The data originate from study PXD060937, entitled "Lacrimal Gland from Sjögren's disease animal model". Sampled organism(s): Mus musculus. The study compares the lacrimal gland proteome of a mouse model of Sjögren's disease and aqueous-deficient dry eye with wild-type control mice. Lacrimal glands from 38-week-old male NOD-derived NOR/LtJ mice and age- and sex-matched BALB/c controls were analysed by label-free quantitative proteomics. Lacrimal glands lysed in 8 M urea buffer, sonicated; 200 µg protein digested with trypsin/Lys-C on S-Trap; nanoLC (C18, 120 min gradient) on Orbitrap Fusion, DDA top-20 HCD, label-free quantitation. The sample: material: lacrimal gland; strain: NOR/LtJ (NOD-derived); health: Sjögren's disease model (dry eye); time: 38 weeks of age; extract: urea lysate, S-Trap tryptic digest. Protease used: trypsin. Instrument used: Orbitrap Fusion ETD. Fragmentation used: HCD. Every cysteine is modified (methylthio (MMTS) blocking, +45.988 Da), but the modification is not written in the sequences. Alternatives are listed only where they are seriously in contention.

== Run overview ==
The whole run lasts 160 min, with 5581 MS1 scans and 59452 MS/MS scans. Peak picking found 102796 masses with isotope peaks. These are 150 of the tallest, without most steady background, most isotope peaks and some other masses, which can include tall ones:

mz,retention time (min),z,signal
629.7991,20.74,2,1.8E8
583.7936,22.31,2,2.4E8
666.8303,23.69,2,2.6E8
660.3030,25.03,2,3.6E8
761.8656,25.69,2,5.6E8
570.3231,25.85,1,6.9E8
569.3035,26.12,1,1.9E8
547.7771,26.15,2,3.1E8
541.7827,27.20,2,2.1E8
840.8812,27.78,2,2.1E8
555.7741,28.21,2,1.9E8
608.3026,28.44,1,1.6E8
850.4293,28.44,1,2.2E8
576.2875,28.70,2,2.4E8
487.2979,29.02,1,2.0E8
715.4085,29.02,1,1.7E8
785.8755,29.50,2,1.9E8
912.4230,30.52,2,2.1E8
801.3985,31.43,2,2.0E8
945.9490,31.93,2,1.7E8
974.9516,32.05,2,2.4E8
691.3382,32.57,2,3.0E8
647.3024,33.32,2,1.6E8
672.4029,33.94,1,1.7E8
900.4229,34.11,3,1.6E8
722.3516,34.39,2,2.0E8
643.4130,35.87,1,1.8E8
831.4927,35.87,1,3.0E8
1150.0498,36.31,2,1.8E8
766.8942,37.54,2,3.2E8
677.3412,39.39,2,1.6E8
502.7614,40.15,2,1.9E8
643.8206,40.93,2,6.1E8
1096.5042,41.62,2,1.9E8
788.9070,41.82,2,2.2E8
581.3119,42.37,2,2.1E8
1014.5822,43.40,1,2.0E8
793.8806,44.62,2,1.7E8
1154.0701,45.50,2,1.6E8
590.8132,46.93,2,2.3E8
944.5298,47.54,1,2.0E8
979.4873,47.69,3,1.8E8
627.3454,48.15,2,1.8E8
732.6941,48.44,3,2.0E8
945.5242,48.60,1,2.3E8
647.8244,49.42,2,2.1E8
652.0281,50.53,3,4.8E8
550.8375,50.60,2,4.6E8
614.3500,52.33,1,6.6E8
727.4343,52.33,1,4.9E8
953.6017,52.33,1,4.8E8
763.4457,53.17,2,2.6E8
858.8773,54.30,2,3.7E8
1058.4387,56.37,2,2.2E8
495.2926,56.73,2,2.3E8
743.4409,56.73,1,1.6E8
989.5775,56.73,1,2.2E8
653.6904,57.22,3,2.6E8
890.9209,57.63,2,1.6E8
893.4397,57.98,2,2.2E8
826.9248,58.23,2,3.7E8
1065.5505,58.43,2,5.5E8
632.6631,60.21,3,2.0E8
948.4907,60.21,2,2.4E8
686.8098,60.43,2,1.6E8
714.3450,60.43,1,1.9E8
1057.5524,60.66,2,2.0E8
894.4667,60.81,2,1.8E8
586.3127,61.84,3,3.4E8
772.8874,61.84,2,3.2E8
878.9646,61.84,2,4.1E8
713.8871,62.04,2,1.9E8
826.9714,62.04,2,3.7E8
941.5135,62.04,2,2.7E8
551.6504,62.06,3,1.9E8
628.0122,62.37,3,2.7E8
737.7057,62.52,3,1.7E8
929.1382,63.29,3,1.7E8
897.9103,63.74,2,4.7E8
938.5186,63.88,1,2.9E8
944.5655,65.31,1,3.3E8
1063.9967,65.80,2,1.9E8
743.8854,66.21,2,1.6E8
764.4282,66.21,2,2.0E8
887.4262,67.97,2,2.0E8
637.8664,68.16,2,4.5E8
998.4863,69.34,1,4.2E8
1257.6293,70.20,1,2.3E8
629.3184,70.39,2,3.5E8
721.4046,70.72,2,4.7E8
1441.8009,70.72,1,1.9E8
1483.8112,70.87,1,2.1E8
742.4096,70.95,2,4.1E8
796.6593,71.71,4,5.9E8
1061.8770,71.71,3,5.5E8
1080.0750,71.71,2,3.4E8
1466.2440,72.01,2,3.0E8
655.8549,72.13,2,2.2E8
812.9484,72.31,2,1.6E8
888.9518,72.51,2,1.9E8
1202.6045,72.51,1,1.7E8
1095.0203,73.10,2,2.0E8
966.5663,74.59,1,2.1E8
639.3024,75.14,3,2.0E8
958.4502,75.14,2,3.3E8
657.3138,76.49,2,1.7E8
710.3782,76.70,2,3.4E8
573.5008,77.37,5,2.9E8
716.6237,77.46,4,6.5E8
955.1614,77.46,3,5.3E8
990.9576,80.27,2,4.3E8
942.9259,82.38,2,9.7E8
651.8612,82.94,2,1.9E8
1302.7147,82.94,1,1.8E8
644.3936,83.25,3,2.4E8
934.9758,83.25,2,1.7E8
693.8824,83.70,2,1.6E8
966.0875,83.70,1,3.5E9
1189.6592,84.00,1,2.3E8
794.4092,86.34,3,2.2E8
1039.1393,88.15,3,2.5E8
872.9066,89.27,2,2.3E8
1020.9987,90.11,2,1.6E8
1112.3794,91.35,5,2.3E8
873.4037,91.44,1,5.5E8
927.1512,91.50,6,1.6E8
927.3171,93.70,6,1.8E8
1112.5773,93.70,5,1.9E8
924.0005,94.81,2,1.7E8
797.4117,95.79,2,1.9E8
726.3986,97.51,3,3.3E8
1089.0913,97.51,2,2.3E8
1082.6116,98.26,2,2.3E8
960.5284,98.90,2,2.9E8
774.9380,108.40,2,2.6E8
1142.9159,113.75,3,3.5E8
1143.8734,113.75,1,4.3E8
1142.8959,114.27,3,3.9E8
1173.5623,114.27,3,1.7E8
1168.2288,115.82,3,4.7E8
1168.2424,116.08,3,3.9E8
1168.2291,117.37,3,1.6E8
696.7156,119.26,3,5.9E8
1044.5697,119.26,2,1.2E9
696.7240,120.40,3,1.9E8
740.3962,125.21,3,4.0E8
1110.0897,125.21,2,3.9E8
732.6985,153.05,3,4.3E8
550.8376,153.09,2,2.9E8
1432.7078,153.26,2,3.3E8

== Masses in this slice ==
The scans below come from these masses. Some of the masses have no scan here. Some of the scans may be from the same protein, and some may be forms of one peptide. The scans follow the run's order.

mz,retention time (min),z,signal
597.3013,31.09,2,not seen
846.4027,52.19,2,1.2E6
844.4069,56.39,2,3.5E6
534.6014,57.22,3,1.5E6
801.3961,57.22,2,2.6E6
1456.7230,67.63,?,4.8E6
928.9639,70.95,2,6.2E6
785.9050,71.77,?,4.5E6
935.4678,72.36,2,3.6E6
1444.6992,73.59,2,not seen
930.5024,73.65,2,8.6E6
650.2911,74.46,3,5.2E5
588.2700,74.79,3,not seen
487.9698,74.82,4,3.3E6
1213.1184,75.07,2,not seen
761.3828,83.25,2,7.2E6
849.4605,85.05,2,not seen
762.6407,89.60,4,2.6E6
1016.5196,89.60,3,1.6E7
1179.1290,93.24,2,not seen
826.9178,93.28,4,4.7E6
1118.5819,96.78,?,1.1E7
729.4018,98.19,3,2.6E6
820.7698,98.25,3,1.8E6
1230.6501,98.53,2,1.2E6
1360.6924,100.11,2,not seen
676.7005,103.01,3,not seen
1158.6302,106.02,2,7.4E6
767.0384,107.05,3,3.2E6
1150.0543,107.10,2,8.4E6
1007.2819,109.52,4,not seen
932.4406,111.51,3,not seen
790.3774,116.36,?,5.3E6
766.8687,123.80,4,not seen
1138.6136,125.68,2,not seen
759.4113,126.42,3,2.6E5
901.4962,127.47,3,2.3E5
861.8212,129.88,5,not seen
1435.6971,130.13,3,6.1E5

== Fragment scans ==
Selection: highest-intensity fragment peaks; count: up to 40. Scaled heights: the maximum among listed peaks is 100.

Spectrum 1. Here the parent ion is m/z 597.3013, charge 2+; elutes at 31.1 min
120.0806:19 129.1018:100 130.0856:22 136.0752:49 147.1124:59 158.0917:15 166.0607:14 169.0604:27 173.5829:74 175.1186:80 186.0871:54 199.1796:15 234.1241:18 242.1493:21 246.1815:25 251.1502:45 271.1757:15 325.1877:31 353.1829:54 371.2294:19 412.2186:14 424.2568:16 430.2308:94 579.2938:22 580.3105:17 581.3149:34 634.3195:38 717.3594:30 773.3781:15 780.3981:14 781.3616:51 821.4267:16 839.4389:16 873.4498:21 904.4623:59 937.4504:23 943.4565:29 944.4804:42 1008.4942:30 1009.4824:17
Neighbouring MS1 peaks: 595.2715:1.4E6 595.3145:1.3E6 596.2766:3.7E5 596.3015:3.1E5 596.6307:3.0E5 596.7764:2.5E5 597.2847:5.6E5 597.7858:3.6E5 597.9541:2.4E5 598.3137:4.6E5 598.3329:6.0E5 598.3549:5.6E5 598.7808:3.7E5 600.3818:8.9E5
Annotated peaks: 120.08 immonium F, 129.10 y1-H2O, 130.09 y1-NH3, 136.08 immonium Y, 147.11 y1, 251.15 b2, 780.40 y7, 943.46 y8
Top hit: LHYAFQTEGK
ID confidence: fairly confident, 90%
From: Ribosomal protein S6 kinase alpha-1 (Rps6ka1, P18653) (or a close relative)

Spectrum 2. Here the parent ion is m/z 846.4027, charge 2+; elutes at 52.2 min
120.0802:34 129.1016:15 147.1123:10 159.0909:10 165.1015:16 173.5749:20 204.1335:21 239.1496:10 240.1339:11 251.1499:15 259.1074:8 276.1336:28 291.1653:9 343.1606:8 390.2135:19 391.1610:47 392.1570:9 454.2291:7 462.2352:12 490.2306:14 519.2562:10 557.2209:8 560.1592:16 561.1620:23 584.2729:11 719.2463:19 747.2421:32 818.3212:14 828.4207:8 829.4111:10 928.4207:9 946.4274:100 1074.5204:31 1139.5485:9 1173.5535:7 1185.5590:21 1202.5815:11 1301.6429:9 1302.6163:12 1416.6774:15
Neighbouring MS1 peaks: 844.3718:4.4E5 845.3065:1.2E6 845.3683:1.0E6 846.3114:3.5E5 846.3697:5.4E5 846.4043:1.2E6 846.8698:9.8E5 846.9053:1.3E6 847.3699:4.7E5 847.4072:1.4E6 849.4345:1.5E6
Annotated peaks: 120.08 immonium F, 129.10 y1-H2O, 147.11 y1, 159.09 immonium W, 204.13 y2, 259.11 b2-NH3, 276.13 b2, 343.16 int(QDV), 390.21 y3, 391.16 b3, 462.24 a4, 490.23 b4, 519.26 y4, 557.22 int(PSQDE), 928.42 y8-H2O, 946.43 y8, 1074.52 y9, 1173.55 b10, 1185.56 y10-NH3, 1202.58 y10, 1301.64 y11, 1416.68 y12
Top hit: FQDVQKPSQDEWGK
ID confidence: confident, 99%
From: Ferritin light chain 1 (Ftl1, P29391)

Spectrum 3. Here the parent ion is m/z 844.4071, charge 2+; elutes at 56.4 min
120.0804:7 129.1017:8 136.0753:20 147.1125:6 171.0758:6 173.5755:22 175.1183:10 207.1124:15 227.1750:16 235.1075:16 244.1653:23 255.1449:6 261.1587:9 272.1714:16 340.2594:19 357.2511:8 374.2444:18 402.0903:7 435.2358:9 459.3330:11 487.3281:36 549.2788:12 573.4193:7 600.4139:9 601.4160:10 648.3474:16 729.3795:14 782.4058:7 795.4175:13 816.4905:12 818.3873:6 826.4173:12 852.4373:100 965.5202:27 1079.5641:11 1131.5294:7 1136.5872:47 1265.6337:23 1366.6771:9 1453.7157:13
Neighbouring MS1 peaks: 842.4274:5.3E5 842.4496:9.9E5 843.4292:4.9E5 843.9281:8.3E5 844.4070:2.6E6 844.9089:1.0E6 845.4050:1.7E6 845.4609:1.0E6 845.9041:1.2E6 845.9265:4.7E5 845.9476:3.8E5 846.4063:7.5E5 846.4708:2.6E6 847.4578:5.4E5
Annotated peaks: 120.08 immonium F, 136.08 immonium Y, 175.12 y1, 207.11 a2, 235.11 b2, 255.14 y2-NH3, 272.17 y2, 435.24 y3, 549.28 y4, 648.35 y5, 795.42 y6, 852.44 y7, 965.52 y8, 1079.56 y9, 1136.59 y10, 1265.63 y11, 1366.68 y12, 1453.72 y13
Top hit: YASTEGNIGFVNYPR
ID confidence: confident, 99%
From: Long-chain fatty acid transport protein 2 (Slc27a2, O35488)

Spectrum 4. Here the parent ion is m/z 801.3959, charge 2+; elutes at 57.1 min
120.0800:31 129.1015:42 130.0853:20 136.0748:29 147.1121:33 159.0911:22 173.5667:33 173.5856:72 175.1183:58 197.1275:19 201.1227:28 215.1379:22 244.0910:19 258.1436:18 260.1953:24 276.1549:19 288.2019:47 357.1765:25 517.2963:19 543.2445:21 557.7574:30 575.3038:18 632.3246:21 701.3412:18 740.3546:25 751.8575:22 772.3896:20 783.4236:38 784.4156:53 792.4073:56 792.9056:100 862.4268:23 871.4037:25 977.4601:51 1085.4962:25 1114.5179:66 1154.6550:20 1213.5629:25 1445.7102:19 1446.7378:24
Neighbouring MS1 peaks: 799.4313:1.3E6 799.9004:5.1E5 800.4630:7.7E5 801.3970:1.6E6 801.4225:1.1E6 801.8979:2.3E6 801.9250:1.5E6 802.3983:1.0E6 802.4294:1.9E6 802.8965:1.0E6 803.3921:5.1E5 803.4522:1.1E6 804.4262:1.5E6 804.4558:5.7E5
Annotated peaks: 129.10 y1-H2O, 130.09 y1-NH3, 147.11 y1, 201.12 b2, 244.09 int(DQ), 258.14 y2-H2O, 276.15 y2, 357.18 b4-H2O, 517.30 y4, 543.24 b10 2+, 557.76 y9 2+, 632.32 y5, 701.34 y12 2+, 740.35 b7, 751.86 y13 2+, 862.43 y7, 871.40 b8, 977.46 y8, 1085.50 b10, 1114.52 y9, 1213.56 b11
Top hit: VTSSLHDMVDQLEK
ID confidence: confident, 99%
From: Neuroblastoma amplified sequence (Nbas, E9Q411)

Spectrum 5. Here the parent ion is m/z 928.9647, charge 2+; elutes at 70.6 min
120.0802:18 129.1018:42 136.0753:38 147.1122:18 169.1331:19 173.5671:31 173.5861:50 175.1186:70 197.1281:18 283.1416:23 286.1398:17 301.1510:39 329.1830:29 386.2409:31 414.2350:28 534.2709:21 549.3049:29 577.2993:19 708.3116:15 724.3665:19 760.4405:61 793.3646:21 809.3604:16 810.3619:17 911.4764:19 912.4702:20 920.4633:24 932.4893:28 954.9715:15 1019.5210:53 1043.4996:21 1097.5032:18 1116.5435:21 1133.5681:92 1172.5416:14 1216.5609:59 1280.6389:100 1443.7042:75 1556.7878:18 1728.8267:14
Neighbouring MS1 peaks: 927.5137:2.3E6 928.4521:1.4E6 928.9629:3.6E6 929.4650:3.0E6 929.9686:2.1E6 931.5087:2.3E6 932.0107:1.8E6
Annotated peaks: 120.08 immonium F, 136.08 immonium Y, 175.12 y1, 283.14 b3-H2O, 286.14 int(GDI), 301.15 b3, 386.24 a4, 414.24 b4, 534.27 y4, 549.30 a5, 577.30 b5, 724.37 b6, 760.44 y6, 920.46 prec-NH3 2+, 932.49 y8, 1019.52 y9, 1097.50 b10, 1116.54 y10-NH3, 1133.57 y10, 1280.64 y11, 1443.70 y12, 1556.79 y13, 1728.83 y15
Top hit: KGDIYFNSGDLLMIDR
ID confidence: confident, 99%
From: Long-chain fatty acid transport protein 2 (Slc27a2, O35488)

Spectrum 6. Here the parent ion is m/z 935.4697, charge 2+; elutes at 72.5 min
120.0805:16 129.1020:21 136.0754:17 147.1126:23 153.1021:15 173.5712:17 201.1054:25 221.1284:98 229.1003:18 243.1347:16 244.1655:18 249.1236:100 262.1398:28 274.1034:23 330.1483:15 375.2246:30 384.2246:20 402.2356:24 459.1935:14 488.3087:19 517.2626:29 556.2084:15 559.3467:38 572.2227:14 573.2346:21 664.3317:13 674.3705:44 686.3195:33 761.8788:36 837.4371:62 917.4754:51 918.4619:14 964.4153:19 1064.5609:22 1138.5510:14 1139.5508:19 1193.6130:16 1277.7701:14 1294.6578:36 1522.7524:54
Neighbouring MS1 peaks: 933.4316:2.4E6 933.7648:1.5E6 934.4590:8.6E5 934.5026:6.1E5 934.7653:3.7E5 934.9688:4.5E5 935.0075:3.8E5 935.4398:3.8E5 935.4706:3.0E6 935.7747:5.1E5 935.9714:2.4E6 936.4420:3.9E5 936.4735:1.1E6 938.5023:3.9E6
Annotated peaks: 120.08 immonium F, 129.10 y1-H2O, 136.08 immonium Y, 147.11 y1, 201.11 int(PM-CO), 221.13 a2, 229.10 int(PM), 249.12 b2, 262.14 y2, 330.15 int(PMT), 375.22 y3, 459.19 int(PMTE), 488.31 y4, 559.35 y5, 573.23 int(PMTEN), 674.37 y6, 686.32 int(PMTENI), 761.88 y13 2+, 837.44 y7, 1064.56 y9, 1193.61 y10, 1294.66 y11, 1522.75 y13
Top hit: TFVPMTENIYN[+0.9840]AIIDK
ID confidence: confident, 99%
From: Long-chain fatty acid transport protein 2 (Slc27a2, O35488)

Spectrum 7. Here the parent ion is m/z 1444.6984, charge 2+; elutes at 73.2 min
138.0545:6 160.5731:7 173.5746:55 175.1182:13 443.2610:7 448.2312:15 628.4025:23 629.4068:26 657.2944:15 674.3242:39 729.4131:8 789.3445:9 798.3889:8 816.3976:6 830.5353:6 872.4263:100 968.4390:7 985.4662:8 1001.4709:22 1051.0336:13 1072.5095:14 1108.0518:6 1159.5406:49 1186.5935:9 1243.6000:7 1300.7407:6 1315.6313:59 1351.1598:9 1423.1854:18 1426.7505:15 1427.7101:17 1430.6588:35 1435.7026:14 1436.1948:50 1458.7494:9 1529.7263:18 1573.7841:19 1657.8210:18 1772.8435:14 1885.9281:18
Annotated peaks: 175.12 y1, 448.23 y3, 674.32 y5, 789.34 b8, 872.43 y7, 985.47 b10-H2O, 1001.47 y8, 1072.51 y9, 1108.05 b22 2+, 1159.54 y10, 1315.63 y12, 1430.66 y13, 1435.70 prec-H2O 2+, 1436.19 prec-NH3 2+, 1458.75 b14, 1529.73 y14, 1573.78 b15, 1657.82 y15, 1772.84 y16, 1885.93 y17
Top hit: TSNTNGVDTILDKVDGVSAEPTPESWR
ID confidence: confident, 99%
From: Long-chain fatty acid transport protein 2 (Slc27a2, O35488)

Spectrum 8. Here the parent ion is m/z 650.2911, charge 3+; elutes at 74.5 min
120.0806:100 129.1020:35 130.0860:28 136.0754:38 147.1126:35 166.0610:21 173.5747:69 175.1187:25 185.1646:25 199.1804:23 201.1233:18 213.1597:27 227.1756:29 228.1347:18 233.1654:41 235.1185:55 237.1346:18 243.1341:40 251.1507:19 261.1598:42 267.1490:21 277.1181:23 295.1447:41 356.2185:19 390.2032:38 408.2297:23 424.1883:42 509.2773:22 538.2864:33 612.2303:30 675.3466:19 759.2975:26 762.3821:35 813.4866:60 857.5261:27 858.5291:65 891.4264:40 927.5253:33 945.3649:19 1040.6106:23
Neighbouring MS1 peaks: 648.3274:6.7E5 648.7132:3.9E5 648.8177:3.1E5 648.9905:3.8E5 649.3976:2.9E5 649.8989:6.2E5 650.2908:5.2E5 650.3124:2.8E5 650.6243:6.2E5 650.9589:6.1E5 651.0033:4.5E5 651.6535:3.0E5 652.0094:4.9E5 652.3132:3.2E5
Annotated peaks: 120.08 immonium F, 129.10 y1-H2O, 130.09 y1-NH3, 136.08 immonium Y, 147.11 y1, 390.20 int(FLE), 538.29 y4, 612.23 int(PHLCD), 675.35 y5, 759.30 int(PHLCDF), 762.38 y6, 891.43 y7, 945.36 b8
Top hit: ADPHLCDFLESHYLDK
ID confidence: fairly confident, 90%
From: a variant or close relative of Ferritin light chain 1 (Ftl1, P29391)

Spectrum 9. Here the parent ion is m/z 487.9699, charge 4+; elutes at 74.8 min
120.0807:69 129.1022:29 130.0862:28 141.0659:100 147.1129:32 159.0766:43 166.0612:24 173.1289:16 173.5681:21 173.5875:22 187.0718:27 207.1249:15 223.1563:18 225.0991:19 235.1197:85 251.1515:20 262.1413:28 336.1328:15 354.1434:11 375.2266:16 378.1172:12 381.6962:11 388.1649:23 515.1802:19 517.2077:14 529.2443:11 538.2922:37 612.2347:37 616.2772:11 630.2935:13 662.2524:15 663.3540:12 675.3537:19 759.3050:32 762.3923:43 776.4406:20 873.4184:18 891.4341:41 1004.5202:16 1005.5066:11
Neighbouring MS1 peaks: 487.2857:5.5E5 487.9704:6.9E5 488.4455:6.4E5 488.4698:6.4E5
Same neutral mass as scan 8, at another charge and at about the same time. Recurring here: scan 8's y1, y4, y5, y6 and y7.
Annotated peaks: 120.08 immonium F, 129.10 y1-H2O, 130.09 y1-NH3, 147.11 y1, 159.08 a2, 187.07 b2, 207.12 int(PH-CO), 223.16 int(HL-CO), 225.10 int(SH), 235.12 int(PH), 251.15 int(HL), 262.14 y2, 336.13 int(ESH-H2O), 354.14 int(ESH), 375.23 y3, 378.12 int(LCD), 381.70 y6 2+, 388.16 int(SHY), 515.18 int(HLCD), 517.21 int(ESHY), 529.24 int(HYLD), 538.29 y4, 612.23 int(PHLCD), 675.35 y5, 759.31 int(PHLCDF), 762.39 y6, 873.42 y7-H2O, 891.43 y7, 1004.52 y8
Top hit: ADPHLCDFLESHYLDK
ID confidence: confident, 99%
From: a variant or close relative of Ferritin light chain 1 (Ftl1, P29391)

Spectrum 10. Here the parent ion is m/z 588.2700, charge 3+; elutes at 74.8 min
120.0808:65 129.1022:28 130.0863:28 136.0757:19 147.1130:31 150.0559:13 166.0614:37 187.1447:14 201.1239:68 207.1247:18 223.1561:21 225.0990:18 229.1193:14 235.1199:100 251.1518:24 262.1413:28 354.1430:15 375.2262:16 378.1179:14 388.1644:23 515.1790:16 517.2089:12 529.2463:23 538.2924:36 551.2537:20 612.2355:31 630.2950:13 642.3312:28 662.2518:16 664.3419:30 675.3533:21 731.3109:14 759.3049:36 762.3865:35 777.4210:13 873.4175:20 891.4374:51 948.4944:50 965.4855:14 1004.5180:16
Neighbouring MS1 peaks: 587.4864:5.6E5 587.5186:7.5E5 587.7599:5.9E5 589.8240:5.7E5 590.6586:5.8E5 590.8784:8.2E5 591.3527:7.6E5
Relative to scan 9, the neutral mass is about 186.06 Da lighter. Shared peaks include scan 9's y1, y2, y3, y4, y5, y6, y7 and y8.
Annotated peaks: 120.08 immonium F, 129.10 y1-H2O, 130.09 y1-NH3, 136.08 immonium Y, 147.11 y1, 201.12 int(LD-CO), 207.12 a2, 223.16 int(HL-CO), 225.10 int(SH), 229.12 int(LD), 235.12 b2, 251.15 int(HL), 262.14 y2, 354.14 int(ESH), 375.23 y3, 378.12 int(LCD), 388.16 int(SHY), 515.18 int(HLCD), 517.21 int(ESHY), 529.25 int(HYLD), 538.29 y4, 612.24 b5, 675.35 y5, 731.31 a6, 759.30 b6, 762.39 y6, 873.42 y7-H2O, 891.44 y7, 1004.52 y8
Top hit: PHLCDFLESHYLDK
ID confidence: confident, 99%
From: Ferritin light chain 1 (Ftl1, P29391)

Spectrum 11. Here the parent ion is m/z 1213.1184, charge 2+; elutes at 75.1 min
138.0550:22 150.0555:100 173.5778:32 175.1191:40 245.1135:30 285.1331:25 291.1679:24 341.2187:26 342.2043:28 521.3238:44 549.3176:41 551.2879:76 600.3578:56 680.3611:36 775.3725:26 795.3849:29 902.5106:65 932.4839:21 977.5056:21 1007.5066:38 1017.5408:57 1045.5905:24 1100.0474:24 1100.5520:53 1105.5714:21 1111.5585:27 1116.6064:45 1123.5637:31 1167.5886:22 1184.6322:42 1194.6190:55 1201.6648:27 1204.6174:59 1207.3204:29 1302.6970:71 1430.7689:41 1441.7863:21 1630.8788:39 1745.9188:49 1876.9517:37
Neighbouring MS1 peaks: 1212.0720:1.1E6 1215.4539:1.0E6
Annotated peaks: 175.12 y1, 341.22 b3, 521.32 a5, 549.32 b5, 680.36 b6, 795.38 b7, 902.51 y8, 977.51 b9-H2O, 1007.51 y17 2+, 1017.54 y9, 1100.05 y19 2+, 1100.55 y19 2+ 13C, 1105.57 b10-H2O, 1116.61 y10, 1123.56 b10, 1204.62 prec-NH3 2+, 1302.70 y11, 1430.77 y12, 1630.88 y14, 1745.92 y15, 1876.95 y16
Top hit: ILNAHMDSLQWVDQSSALLQR
ID confidence: confident, 99%
From: Nuclear pore glycoprotein p62 (Nup62, Q63850)

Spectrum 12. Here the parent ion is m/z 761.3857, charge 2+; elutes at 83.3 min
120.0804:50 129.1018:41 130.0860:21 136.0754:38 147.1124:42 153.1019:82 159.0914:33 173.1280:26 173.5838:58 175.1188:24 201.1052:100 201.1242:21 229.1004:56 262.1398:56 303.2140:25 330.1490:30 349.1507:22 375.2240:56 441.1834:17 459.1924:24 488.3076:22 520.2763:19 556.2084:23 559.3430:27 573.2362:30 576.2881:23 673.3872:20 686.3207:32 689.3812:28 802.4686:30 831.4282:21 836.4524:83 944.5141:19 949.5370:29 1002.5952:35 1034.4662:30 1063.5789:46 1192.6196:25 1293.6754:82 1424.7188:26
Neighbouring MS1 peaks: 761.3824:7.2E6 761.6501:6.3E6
Relative to scan 6, this peptide measures about 348.17 Da lighter. Recurring here: scan 6's y1, y2, y3, y4 and y5.
Annotated peaks: 129.10 y1-H2O, 130.09 y1-NH3, 136.08 immonium Y, 147.11 y1, 201.11 a2, 229.10 b2, 262.14 y2, 330.15 b3, 349.15 int(YNA), 375.22 y3, 441.18 b4-H2O, 459.19 b4, 488.31 y4, 556.21 b5-NH3, 559.34 y5, 573.24 b5, 673.39 y6, 686.32 b6, 836.45 y7, 949.54 y8, 1034.47 b9, 1063.58 y9, 1192.62 y10, 1293.68 y11, 1424.72 y12
Top hit: PMTENIYNAIIDK
ID confidence: confident, 99%
From: Long-chain fatty acid transport protein 2 (Slc27a2, O35488)

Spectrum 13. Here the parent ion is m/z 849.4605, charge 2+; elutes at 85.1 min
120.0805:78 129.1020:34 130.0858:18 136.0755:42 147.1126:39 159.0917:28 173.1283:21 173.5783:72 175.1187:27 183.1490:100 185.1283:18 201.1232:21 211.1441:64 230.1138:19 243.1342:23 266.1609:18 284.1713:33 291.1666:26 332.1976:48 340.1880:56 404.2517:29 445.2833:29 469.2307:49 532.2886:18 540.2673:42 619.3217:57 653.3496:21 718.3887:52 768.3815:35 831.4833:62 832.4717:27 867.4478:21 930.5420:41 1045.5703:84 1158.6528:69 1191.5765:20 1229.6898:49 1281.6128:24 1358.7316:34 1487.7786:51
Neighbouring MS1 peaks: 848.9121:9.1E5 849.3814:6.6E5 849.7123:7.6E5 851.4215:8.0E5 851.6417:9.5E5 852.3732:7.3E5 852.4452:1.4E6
Annotated peaks: 120.08 immonium F, 129.10 y1-H2O, 130.09 y1-NH3, 147.11 y1, 183.15 a2, 185.13 int(AL), 211.14 b2, 243.13 int(LE), 266.16 y2-H2O, 284.17 y2, 340.19 b3, 469.23 b4, 532.29 y4, 540.27 b5, 619.32 y5, 653.35 b6, 718.39 y6, 768.38 b7, 867.45 b8, 930.54 y8, 1045.57 y9, 1158.65 y10, 1229.69 y11, 1358.73 y12, 1487.78 y13
Top hit: PLEEALDVIVSTFHK
ID confidence: confident, 99%
From: Protein S100-A4 (S100a4, P07091)

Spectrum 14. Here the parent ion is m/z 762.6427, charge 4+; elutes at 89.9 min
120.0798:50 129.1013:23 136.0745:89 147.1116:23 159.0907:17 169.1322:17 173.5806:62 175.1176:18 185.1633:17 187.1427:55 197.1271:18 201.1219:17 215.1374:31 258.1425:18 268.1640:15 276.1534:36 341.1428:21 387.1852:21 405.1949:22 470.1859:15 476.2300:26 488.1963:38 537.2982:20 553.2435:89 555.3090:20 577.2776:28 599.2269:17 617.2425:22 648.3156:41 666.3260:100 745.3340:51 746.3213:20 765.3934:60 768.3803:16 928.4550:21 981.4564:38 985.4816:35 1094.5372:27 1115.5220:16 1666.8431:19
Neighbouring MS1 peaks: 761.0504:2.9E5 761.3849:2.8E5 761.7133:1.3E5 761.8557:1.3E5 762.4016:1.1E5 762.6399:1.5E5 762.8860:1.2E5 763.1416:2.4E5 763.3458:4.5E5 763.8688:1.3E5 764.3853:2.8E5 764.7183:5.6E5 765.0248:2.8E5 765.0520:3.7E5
Annotated peaks: 129.10 y1-H2O, 136.07 immonium Y, 147.11 y1, 187.14 a2, 197.13 b2-H2O, 201.12 int(TV), 215.14 b2, 258.14 int(GTV), 268.16 int(PVA), 553.24 y5, 555.31 b6-H2O, 648.32 y6-H2O, 666.33 y6, 765.39 y7, 768.38 b16-H2O 2+, 928.46 y8, 985.48 y9, 1666.84 b17
Top hit: TLTGTVIDSGDGVTHVIPVAEGYVIGSCIK
ID confidence: fairly confident, 90%
From: Actin-related protein 3 (Actr3, Q99JY9)

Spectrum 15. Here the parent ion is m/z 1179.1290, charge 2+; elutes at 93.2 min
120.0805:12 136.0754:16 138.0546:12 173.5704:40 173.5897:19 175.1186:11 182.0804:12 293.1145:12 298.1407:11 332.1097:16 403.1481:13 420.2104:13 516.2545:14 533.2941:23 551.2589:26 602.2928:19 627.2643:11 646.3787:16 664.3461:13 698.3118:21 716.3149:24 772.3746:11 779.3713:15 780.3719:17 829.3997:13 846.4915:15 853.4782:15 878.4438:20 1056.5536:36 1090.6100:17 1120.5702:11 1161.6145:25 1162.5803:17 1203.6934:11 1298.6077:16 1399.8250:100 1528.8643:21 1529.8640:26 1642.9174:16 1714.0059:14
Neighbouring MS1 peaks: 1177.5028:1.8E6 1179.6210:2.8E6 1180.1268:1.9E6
Annotated peaks: 332.11 b3, 403.15 b4, 627.26 b6-H2O, 698.31 b7-H2O, 716.31 b7, 829.40 b8, 1090.61 y10, 1203.69 y11, 1399.83 y13, 1528.86 y14, 1529.86 y14 13C
Top hit: SEDALEALEPVLTSQNILSISK
ID confidence: fairly confident, 90%
From: Neuroblastoma amplified sequence (Nbas, E9Q411)

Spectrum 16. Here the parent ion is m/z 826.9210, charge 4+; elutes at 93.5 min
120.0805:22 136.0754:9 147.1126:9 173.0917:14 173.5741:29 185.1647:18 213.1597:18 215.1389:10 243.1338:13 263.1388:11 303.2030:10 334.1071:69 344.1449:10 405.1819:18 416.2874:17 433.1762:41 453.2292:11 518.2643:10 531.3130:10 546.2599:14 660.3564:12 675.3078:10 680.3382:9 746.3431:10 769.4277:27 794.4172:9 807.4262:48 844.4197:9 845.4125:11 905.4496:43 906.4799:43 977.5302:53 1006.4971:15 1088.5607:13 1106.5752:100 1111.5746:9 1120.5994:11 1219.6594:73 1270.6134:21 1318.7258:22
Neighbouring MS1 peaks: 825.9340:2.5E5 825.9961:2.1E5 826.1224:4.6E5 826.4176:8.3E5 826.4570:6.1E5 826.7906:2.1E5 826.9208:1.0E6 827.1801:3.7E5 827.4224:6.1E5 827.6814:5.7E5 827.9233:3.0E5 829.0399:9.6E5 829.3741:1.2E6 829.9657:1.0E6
Annotated peaks: 120.08 immonium F, 136.08 immonium Y, 215.14 a2, 243.13 b2, 453.23 y7 2+, 680.34 y5, 844.42 b8-H2O, 845.41 b8-NH3, 905.45 y7, 1006.50 y8
Top hit: LEAFTQATPVPLEFVQQAQSLTPQDYNLR
ID confidence: tentative, 60%
From: Protein PRRC1 (Prrc1, Q3UPH1), if the peptide is right
Likely also present: ADM[+15.9949]VIEAVFEDLGVK, 2+, precursor 826.42. Ions: 147.11 y1, 303.20 y3, 334.11 b3, 416.29 y4, 433.18 b4, 531.31 y5, 546.26 b5, 660.36 y6, 675.31 b6, 746.34 b7, 807.43 y7, 977.53 y9, 1106.58 y10, 1219.66 y11, 1318.73 y12

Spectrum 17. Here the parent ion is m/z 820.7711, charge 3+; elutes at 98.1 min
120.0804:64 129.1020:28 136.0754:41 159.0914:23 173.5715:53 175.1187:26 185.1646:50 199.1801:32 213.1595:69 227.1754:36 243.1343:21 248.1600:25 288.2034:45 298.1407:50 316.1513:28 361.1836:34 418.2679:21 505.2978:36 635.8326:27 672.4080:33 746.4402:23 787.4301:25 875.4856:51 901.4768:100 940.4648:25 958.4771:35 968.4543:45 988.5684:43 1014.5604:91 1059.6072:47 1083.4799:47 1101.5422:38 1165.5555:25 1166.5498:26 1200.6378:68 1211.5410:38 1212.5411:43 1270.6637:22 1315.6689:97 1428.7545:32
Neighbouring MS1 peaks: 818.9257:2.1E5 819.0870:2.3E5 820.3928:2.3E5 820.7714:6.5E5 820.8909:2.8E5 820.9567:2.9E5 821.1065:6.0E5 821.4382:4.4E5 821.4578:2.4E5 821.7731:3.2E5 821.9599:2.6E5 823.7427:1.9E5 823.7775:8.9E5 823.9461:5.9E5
Annotated peaks: 129.10 y1-H2O, 199.18 a2, 227.18 b2, 248.16 y2, 418.27 y4, 505.30 y5, 746.44 y7, 875.49 y8, 940.46 b9-H2O, 958.48 b9, 988.57 y9, 1059.61 y10, 1270.66 b12
Top hit: LLLESGEESLQAMALEQISAVTK
ID confidence: fairly confident, 90%
From: Neuroblastoma amplified sequence (Nbas, E9Q411)
Likely also present: VLIDWINDVLVGER, 2+, precursor 820.95. Ions: 175.12 y1, 213.16 b2, 361.18 y3, 672.41 y6, 787.43 y7, 901.48 y8, 1014.56 y9, 1200.64 y10, 1315.67 y11, 1428.75 y12

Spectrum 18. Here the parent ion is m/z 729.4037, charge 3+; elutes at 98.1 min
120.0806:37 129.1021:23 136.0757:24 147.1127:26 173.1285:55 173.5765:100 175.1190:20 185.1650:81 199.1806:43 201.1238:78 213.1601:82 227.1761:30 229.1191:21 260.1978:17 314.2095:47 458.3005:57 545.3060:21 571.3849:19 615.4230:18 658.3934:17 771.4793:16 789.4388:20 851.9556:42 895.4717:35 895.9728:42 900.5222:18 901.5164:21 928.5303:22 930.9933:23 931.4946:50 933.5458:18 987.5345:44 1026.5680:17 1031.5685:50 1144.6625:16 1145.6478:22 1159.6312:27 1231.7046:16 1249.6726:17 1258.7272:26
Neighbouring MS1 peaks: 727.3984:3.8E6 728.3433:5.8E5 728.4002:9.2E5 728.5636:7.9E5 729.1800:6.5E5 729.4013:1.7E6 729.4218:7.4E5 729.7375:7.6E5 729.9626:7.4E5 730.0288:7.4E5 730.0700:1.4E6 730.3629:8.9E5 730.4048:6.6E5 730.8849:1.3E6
Annotated peaks: 129.10 y1-H2O, 147.11 y1, 185.17 a2, 213.16 b2, 260.20 y2, 458.30 y4, 571.38 y5, 851.96 y15 2+, 895.47 y16 2+, 895.97 y16 2+ 13C, 930.99 y17 2+, 931.49 y17 2+ 13C, 987.53 y18 2+, 1031.57 y9-H2O, 1249.67 y11
Top hit: VLLASPDLQEAVEEVLPTLK and a sodium ion in place of a proton (+21.982 Da), position not fixed by the fragments
ID confidence: tentative, 40%
From: Long-chain fatty acid transport protein 2 (Slc27a2, O35488), if the peptide is right

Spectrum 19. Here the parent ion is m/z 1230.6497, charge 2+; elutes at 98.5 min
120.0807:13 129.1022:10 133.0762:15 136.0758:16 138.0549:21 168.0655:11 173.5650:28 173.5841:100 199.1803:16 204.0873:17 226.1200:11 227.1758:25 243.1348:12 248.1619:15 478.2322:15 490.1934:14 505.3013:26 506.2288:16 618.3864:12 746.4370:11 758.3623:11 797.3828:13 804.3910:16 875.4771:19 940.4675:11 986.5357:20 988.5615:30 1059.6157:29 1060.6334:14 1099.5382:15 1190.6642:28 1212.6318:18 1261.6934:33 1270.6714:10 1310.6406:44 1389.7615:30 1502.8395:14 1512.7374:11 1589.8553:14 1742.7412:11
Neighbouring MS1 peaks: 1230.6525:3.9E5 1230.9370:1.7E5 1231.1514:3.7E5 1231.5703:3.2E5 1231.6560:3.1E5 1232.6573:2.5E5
Same neutral mass as scan 17, at another charge and at about the same time. The peaks in common include scan 17's b2, b12, y2, y5, y7, y8, y9 and y10.
Annotated peaks: 129.10 y1-H2O, 199.18 a2, 227.18 b2, 243.13 int(LE), 248.16 y2, 505.30 y5, 618.39 y6, 746.44 y7, 875.48 y8, 940.47 b9-H2O, 988.56 y9, 1059.62 y10, 1190.66 y11, 1261.69 y12, 1270.67 b12, 1389.76 y13, 1502.84 y14, 1589.86 y15
Top hit: LLLESGEESLQAMALEQISAVTK
ID confidence: confident, 99%
From: Neuroblastoma amplified sequence (Nbas, E9Q411)

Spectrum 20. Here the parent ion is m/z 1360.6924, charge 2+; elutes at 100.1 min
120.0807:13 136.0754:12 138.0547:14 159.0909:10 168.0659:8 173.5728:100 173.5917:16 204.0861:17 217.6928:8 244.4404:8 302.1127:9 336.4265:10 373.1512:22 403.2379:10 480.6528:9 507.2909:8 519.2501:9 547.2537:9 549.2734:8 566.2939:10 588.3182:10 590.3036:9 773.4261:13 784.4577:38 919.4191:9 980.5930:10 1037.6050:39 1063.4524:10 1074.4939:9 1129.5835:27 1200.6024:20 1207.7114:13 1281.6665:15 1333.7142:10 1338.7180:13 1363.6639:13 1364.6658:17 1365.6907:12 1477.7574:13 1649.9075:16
Annotated peaks: 136.08 immonium Y, 159.09 immonium W, 302.11 b2, 373.15 b3, 519.25 y5, 547.25 int(PGATGY), 919.42 y9, 1129.58 y11, 1200.60 y12, 1363.66 y13, 1364.67 y13 13C
Top hit: WDAVPGATGYLILYAPLTEGLAGDEK
ID confidence: fairly confident, 90%
From: Collagen alpha-1(XIV) chain (Col14a1, Q80X19)

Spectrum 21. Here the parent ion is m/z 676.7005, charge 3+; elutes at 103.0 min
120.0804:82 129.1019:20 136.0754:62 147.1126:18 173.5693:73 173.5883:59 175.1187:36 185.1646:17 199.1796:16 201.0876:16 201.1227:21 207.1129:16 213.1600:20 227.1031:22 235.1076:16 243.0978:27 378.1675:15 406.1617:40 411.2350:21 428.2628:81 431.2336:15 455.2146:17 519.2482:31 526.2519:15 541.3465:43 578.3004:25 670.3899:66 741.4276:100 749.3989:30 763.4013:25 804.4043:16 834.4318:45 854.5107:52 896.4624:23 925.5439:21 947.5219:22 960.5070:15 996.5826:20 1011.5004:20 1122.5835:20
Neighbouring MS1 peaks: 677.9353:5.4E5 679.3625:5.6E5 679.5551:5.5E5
Annotated peaks: 120.08 immonium F, 175.12 y1, 185.16 int(VL-CO), 201.09 int(EA), 207.11 a2, 213.16 int(VL), 227.10 int(PE), 235.11 b2, 411.24 y4-NH3, 428.26 y4, 431.23 int(SMVL), 455.21 int(PEVE), 526.25 int(PEVEA), 541.35 y5, 578.30 b5, 670.39 y6, 741.43 y7, 804.40 b7, 854.51 y8, 925.54 y9, 996.58 y10
Top hit: FSMVLPEVEAALAEIPGVR
ID confidence: confident, 99%
From: Isochorismatase domain-containing protein 1 (Isoc1, Q91V64)

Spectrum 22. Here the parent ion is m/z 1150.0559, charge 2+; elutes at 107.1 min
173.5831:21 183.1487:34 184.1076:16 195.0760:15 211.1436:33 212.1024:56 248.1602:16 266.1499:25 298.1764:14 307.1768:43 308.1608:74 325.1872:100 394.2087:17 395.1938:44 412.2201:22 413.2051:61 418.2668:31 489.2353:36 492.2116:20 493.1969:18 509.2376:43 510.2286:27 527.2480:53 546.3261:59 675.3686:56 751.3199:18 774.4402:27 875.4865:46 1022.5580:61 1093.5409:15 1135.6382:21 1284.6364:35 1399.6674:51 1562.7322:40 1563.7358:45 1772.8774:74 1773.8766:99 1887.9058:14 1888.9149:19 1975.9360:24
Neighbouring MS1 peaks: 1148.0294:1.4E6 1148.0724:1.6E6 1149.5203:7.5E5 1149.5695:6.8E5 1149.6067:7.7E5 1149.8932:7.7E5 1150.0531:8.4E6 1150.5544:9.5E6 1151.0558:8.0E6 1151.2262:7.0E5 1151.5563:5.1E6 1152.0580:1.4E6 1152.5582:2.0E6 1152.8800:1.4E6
Annotated peaks: 183.15 int(PL-CO), 184.11 a2, 195.08 b2-NH3, 211.14 int(PL), 212.10 b2, 248.16 y2, 298.18 int(PLS), 307.18 b3-H2O, 308.16 b3-NH3, 325.19 b3, 394.21 b4-H2O, 395.19 b4-NH3, 412.22 b4, 413.21 int(PLSD), 418.27 y4, 489.24 int(DPLY), 509.24 b5-H2O, 510.23 b5-NH3, 527.25 b5, 546.33 y6, 675.37 y7, 751.32 int(PLYDCI), 774.44 y8, 875.49 y9, 1022.56 y10, 1135.64 y11, 1284.64 y12, 1399.67 y13, 1562.73 y14, 1563.74 y14 13C, 1772.88 y16, 1773.88 y16 13C, 1887.91 y17, 1888.91 y17 13C
Top hit: NPLSDPLYDCIFTVEGAGLTK
ID confidence: confident, 99%
From: Protein-glutamine gamma-glutamyltransferase 2 (Tgm2, P21981)

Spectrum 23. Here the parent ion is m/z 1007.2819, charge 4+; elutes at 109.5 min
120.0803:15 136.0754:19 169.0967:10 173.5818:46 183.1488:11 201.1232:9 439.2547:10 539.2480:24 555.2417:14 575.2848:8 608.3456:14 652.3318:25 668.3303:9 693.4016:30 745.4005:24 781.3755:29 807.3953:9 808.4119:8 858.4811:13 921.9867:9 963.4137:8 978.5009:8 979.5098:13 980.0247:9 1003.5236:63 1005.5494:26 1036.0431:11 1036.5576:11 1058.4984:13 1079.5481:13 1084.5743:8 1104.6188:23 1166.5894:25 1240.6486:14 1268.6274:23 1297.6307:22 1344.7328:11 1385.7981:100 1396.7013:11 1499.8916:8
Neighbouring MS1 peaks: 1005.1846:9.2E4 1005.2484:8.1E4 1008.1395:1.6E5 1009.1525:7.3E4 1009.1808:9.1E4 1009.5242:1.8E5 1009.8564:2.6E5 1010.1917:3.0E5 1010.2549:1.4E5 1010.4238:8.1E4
Annotated peaks: 120.08 immonium F, 136.08 immonium Y, 169.10 int(PA), 201.12 int(LS), 575.28 int(PLSYN), 608.35 y6, 693.40 y13 2+, 745.40 y7, 858.48 y8, 978.50 b18 2+, 979.51 y19 2+, 1005.55 y9, 1058.50 b10, 1104.62 y10, 1268.63 b12, 1385.80 y13, 1396.70 b27-NH3 2+
Top hit: SSGQENADLRPLPLSYNLLDGDATLPAIVFLHGLFGSK
ID confidence: fairly confident, 90%
From: sn-1-specific diacylglycerol lipase ABHD11 (Abhd11, Q8K4F5)

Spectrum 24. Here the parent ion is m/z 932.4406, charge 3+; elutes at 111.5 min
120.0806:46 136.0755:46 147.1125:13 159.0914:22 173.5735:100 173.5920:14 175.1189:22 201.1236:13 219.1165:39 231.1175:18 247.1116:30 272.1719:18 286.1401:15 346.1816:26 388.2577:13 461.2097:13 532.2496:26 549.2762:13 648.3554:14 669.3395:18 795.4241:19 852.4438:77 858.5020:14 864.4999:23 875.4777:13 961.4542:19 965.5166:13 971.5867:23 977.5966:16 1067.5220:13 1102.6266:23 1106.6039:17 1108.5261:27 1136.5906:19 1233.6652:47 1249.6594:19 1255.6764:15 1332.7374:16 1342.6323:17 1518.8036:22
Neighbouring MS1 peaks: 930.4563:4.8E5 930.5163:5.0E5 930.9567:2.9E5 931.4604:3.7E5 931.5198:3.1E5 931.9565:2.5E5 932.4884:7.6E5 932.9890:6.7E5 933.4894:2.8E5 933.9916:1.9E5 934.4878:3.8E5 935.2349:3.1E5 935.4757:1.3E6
Relative to scan 3, this peptide measures about 1107.50 Da heavier. The peaks in common include scan 3's y1, y2, y4, y5, y6, y7, y8 and y10. Moved by the same mass: that scan's b2 to 1342.63 (b11 here).
Annotated peaks: 120.08 immonium F, 136.08 immonium Y, 175.12 y1, 272.17 y2, 286.14 int(GDI), 532.25 y4-NH3, 549.28 y4, 648.36 y5, 669.34 b6, 795.42 y6, 852.44 y7, 961.45 b8, 965.52 y8, 1108.53 b9, 1136.59 y10, 1342.63 b11
Top hit: FGDIHVYEFYASTEGNIGFVNYPR
ID confidence: confident, 99%
From: Long-chain fatty acid transport protein 2 (Slc27a2, O35488)
Likely also present: M[+15.9949]VVDAVMMLDELLQLK, 2+, precursor 932.49. Ions: 147.11 y1, 247.11 b2, 346.18 b3, 388.26 y3, 461.21 b4, 858.50 y7, 971.59 y8, 1102.63 y9, 1233.67 y10, 1332.74 y11, 1518.80 y13

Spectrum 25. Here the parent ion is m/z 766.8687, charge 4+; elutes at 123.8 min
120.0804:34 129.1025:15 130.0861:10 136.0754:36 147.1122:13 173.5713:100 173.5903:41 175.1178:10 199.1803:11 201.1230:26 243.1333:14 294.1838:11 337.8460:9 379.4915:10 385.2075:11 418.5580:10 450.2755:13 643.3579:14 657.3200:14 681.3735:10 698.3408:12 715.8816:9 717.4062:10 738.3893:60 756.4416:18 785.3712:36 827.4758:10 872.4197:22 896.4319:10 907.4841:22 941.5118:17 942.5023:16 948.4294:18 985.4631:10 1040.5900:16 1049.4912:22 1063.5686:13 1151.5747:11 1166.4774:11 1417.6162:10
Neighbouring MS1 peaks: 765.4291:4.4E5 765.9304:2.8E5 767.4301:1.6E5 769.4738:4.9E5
Annotated peaks: none
Top hit: unidentified

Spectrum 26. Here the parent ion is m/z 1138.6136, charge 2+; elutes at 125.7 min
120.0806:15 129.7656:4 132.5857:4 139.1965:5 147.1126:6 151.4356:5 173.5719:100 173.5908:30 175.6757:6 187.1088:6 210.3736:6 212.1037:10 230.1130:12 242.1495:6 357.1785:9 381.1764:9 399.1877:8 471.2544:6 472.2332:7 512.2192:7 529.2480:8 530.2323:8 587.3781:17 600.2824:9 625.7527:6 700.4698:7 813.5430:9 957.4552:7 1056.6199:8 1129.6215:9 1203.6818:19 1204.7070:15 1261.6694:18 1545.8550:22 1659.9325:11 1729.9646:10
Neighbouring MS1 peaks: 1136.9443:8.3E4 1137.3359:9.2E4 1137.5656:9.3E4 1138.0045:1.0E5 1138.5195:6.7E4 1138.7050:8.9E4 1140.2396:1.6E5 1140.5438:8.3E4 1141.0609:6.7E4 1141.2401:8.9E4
Annotated peaks: 120.08 immonium F, 147.11 y1, 212.10 b2-H2O, 230.11 b2, 357.18 int(INE), 399.19 b4-NH3, 529.25 b5-H2O, 530.23 b5-NH3, 587.38 y5, 600.28 b6-H2O, 700.47 y6, 813.54 y7, 1056.62 y9, 1129.62 prec-H2O 2+, 1203.68 y10, 1545.86 y13, 1729.96 y15
Top hit: QTVSMAINEVFNELILDVLK
ID confidence: fairly confident, 90%
From: Switch-associated protein 70 (Swap70, Q6A028)

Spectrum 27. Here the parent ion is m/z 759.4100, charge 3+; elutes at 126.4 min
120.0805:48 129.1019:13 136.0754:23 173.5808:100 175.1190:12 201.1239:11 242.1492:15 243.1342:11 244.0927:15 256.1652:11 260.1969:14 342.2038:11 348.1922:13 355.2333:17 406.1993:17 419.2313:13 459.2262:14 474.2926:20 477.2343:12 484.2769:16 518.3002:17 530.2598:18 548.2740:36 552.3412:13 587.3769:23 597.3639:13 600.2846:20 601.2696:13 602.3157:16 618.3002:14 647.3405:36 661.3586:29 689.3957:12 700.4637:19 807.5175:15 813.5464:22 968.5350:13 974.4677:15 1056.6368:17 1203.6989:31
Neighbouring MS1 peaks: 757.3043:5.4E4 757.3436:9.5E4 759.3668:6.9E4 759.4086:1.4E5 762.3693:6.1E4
Same neutral mass as scan 26, in a different charge state. The peaks in common include that scan's y5, y6, y7, y9 and y10.
Annotated peaks: 120.08 immonium F, 129.10 y1-H2O, 260.20 y2, 342.20 int(ILD), 474.29 y4, 587.38 y5, 600.28 b6-H2O, 601.27 b6-NH3, 618.30 b6, 700.46 y6, 813.55 y7, 974.47 b9, 1056.64 y9, 1203.70 y10
Top hit: QTVSMAINEVFNELILDVLK
ID confidence: fairly confident, 90%
From: Switch-associated protein 70 (Swap70, Q6A028)

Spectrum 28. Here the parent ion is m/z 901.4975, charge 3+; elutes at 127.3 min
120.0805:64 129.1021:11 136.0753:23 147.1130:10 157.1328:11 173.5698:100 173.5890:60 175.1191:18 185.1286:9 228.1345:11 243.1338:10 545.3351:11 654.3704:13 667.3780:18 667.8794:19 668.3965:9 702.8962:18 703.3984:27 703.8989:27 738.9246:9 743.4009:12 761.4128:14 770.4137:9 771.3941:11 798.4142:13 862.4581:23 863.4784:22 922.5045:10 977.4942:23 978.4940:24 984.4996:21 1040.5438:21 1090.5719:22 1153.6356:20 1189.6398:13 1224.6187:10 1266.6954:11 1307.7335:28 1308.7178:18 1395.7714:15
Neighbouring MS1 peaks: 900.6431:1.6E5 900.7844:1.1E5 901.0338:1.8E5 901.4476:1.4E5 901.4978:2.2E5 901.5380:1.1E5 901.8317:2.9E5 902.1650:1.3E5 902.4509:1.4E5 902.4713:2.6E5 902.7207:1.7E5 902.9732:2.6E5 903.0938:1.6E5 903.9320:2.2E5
Annotated peaks: 175.12 y1, 654.37 y11 2+, 771.39 y6, 798.41 b7, 984.50 y8, 1040.54 b9, 1153.64 b10, 1266.70 b11, 1307.73 y11, 1395.77 b12
Top hit: [-17.0265]-QPEHPLILELLEPLLNVIQHSMR
ID confidence: fairly confident, 90%
From: Myb-binding protein 1A (Mybbp1a, Q7TPV4)

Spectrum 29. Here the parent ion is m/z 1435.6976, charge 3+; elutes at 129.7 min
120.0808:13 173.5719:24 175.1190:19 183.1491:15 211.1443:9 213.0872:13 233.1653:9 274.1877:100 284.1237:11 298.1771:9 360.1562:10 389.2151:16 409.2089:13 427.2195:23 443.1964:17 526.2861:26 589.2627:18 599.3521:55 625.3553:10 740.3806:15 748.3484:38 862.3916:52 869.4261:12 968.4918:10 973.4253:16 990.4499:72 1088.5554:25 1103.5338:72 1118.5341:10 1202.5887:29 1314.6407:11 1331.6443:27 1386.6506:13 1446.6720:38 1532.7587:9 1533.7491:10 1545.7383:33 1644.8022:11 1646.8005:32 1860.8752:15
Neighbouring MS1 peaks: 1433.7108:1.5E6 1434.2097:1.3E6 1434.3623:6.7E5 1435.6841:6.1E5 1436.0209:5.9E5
Annotated peaks: 120.08 immonium F, 175.12 y1, 183.15 int(PI-CO), 211.14 int(PI), 213.09 int(PD), 233.17 a2, 274.19 y2, 284.12 int(GPE), 298.18 int(PIS), 360.16 int(PDF), 389.22 y3, 427.22 int(PISE), 526.29 int(PISEV), 589.26 int(PDFTQ), 599.35 y5, 625.36 int(PISEVV), 748.35 y6, 862.39 y7, 973.43 y8-NH3, 990.45 y8, 1088.56 b9, 1103.53 y9, 1314.64 b11, 1331.64 y11, 1446.67 y12, 1532.76 b13, 1533.75 b13 13C, 1545.74 y13, 1644.80 y14, 1646.80 b14, 1860.88 y16
Top hit: FLGPEIFFHPEFANPDFTQPISEVVDEVIQNCPIDVR
ID confidence: confident, 99%
From: Actin-related protein 3 (Actr3, Q99JY9)

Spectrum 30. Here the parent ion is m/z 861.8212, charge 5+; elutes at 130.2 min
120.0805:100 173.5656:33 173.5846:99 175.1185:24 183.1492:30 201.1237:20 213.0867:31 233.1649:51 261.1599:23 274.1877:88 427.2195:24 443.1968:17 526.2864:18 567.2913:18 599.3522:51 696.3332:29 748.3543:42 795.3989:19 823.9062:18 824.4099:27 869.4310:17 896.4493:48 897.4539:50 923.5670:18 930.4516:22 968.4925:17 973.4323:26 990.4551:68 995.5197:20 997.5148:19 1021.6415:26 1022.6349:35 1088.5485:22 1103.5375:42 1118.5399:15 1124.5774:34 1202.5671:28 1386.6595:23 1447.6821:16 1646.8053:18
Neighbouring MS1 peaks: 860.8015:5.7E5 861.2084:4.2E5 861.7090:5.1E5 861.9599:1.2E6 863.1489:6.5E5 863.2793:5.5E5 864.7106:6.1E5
The same neutral mass as scan 29, at another charge and at about the same time. Recurring here: that scan's b9, b14, y1, y2, y5, y6, y8 and y9.
Annotated peaks: 120.08 immonium F, 175.12 y1, 201.12 int(IS), 213.09 int(PD), 233.16 a2, 261.16 b2, 274.19 y2, 427.22 int(PISE), 526.29 int(PISEV), 599.35 y5, 748.35 y6, 823.91 b14 2+, 824.41 b14 2+ 13C, 973.43 y8-NH3, 990.46 y8, 1088.55 b9, 1103.54 y9, 1386.66 y36 3+, 1646.81 b14
Top hit: FLGPEIFFHPEFANPDFTQPISEVVDEVIQNCPIDVR
ID confidence: fairly confident, 90%
From: Actin-related protein 3 (Actr3, Q99JY9)
Likely also present: KPLLIEIDVPSTAQENQEITVQVTVETQYR, 4+, precursor 861.21. Ions: 567.29 y4, 696.33 y5, 795.40 y6, 896.45 y7, 995.52 y8

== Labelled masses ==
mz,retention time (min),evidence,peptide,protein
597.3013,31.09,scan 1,LHYAFQTEGK,Rps6ka1 (or a close relative)
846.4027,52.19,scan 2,FQDVQKPSQDEWGK,Ftl1
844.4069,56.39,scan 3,YASTEGNIGFVNYPR,Slc27a2
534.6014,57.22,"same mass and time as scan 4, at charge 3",VTSSLHDMVDQLEK,Nbas
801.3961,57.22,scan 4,VTSSLHDMVDQLEK,Nbas
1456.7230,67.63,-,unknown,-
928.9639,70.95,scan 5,KGDIYFNSGDLLMIDR,Slc27a2
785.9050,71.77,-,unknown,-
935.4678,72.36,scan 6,TFVPMTENIYN[+0.9840]AIIDK,Slc27a2
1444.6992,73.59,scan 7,TSNTNGVDTILDKVDGVSAEPTPESWR,Slc27a2
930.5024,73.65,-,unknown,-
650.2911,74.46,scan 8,ADPHLCDFLESHYLDK,a variant or close relative of Ftl1
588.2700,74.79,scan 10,PHLCDFLESHYLDK,Ftl1
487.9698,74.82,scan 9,ADPHLCDFLESHYLDK,a variant or close relative of Ftl1
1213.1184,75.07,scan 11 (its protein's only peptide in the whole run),ILNAHMDSLQWVDQSSALLQR,Nup62 (rests on one peptide)
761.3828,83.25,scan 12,PMTENIYNAIIDK,Slc27a2
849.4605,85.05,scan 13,PLEEALDVIVSTFHK,S100a4
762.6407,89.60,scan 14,TLTGTVIDSGDGVTHVIPVAEGYVIGSCIK,Actr3
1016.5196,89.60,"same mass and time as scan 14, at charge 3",TLTGTVIDSGDGVTHVIPVAEGYVIGSCIK,Actr3
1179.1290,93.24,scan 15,SEDALEALEPVLTSQNILSISK,Nbas
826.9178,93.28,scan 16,LEAFTQATPVPLEFVQQAQSLTPQDYNLR (uncertain),"Prrc1, if the peptide is right"
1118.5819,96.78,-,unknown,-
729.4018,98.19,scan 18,"VLLASPDLQEAVEEVLPTLK, carrying a sodium ion in place of a proton (+21.982 Da) at an undetermined site (only a guess)","Slc27a2, if the peptide is right"
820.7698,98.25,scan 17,LLLESGEESLQAMALEQISAVTK,Nbas
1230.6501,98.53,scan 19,LLLESGEESLQAMALEQISAVTK,Nbas
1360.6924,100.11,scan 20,WDAVPGATGYLILYAPLTEGLAGDEK,Col14a1
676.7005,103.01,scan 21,FSMVLPEVEAALAEIPGVR,Isoc1
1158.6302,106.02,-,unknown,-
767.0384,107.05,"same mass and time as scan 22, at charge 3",NPLSDPLYDCIFTVEGAGLTK,Tgm2
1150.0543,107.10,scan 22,NPLSDPLYDCIFTVEGAGLTK,Tgm2
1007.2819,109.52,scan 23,SSGQENADLRPLPLSYNLLDGDATLPAIVFLHGLFGSK,Abhd11
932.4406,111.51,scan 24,FGDIHVYEFYASTEGNIGFVNYPR,Slc27a2
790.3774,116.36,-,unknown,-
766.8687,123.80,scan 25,unknown,-
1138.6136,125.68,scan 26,QTVSMAINEVFNELILDVLK,Swap70
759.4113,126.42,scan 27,QTVSMAINEVFNELILDVLK,Swap70
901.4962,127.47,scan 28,[-17.0265]-QPEHPLILELLEPLLNVIQHSMR,Mybbp1a
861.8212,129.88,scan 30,FLGPEIFFHPEFANPDFTQPISEVVDEVIQNCPIDVR,Actr3
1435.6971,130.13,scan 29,FLGPEIFFHPEFANPDFTQPISEVVDEVIQNCPIDVR,Actr3

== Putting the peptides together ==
- Scans 2, 8, 9 and 10: 3 peptides of Ferritin light chain 1 (Ftl1, P29391) or of its close relatives.
- Scans 3, 5, 6, 7, 12 and 24: 6 peptides of Long-chain fatty acid transport protein 2 (Slc27a2, O35488). These scans cover residues 185-211, 353-376, 456-471 and 601-616 of its 620 residues. Scan 18 may belong here too.
- Scans 4, 15, 17 and 19: 3 peptides of Neuroblastoma amplified sequence (Nbas, E9Q411). These scans cover residues 1028-1041, 1792-1813 and 2243-2265 of its 2356 residues.
- Scans 14, 29 and 30: 2 peptides of Actin-related protein 3 (Actr3, Q99JY9). These scans cover residues 162-191 and 276-312 of its 418 residues.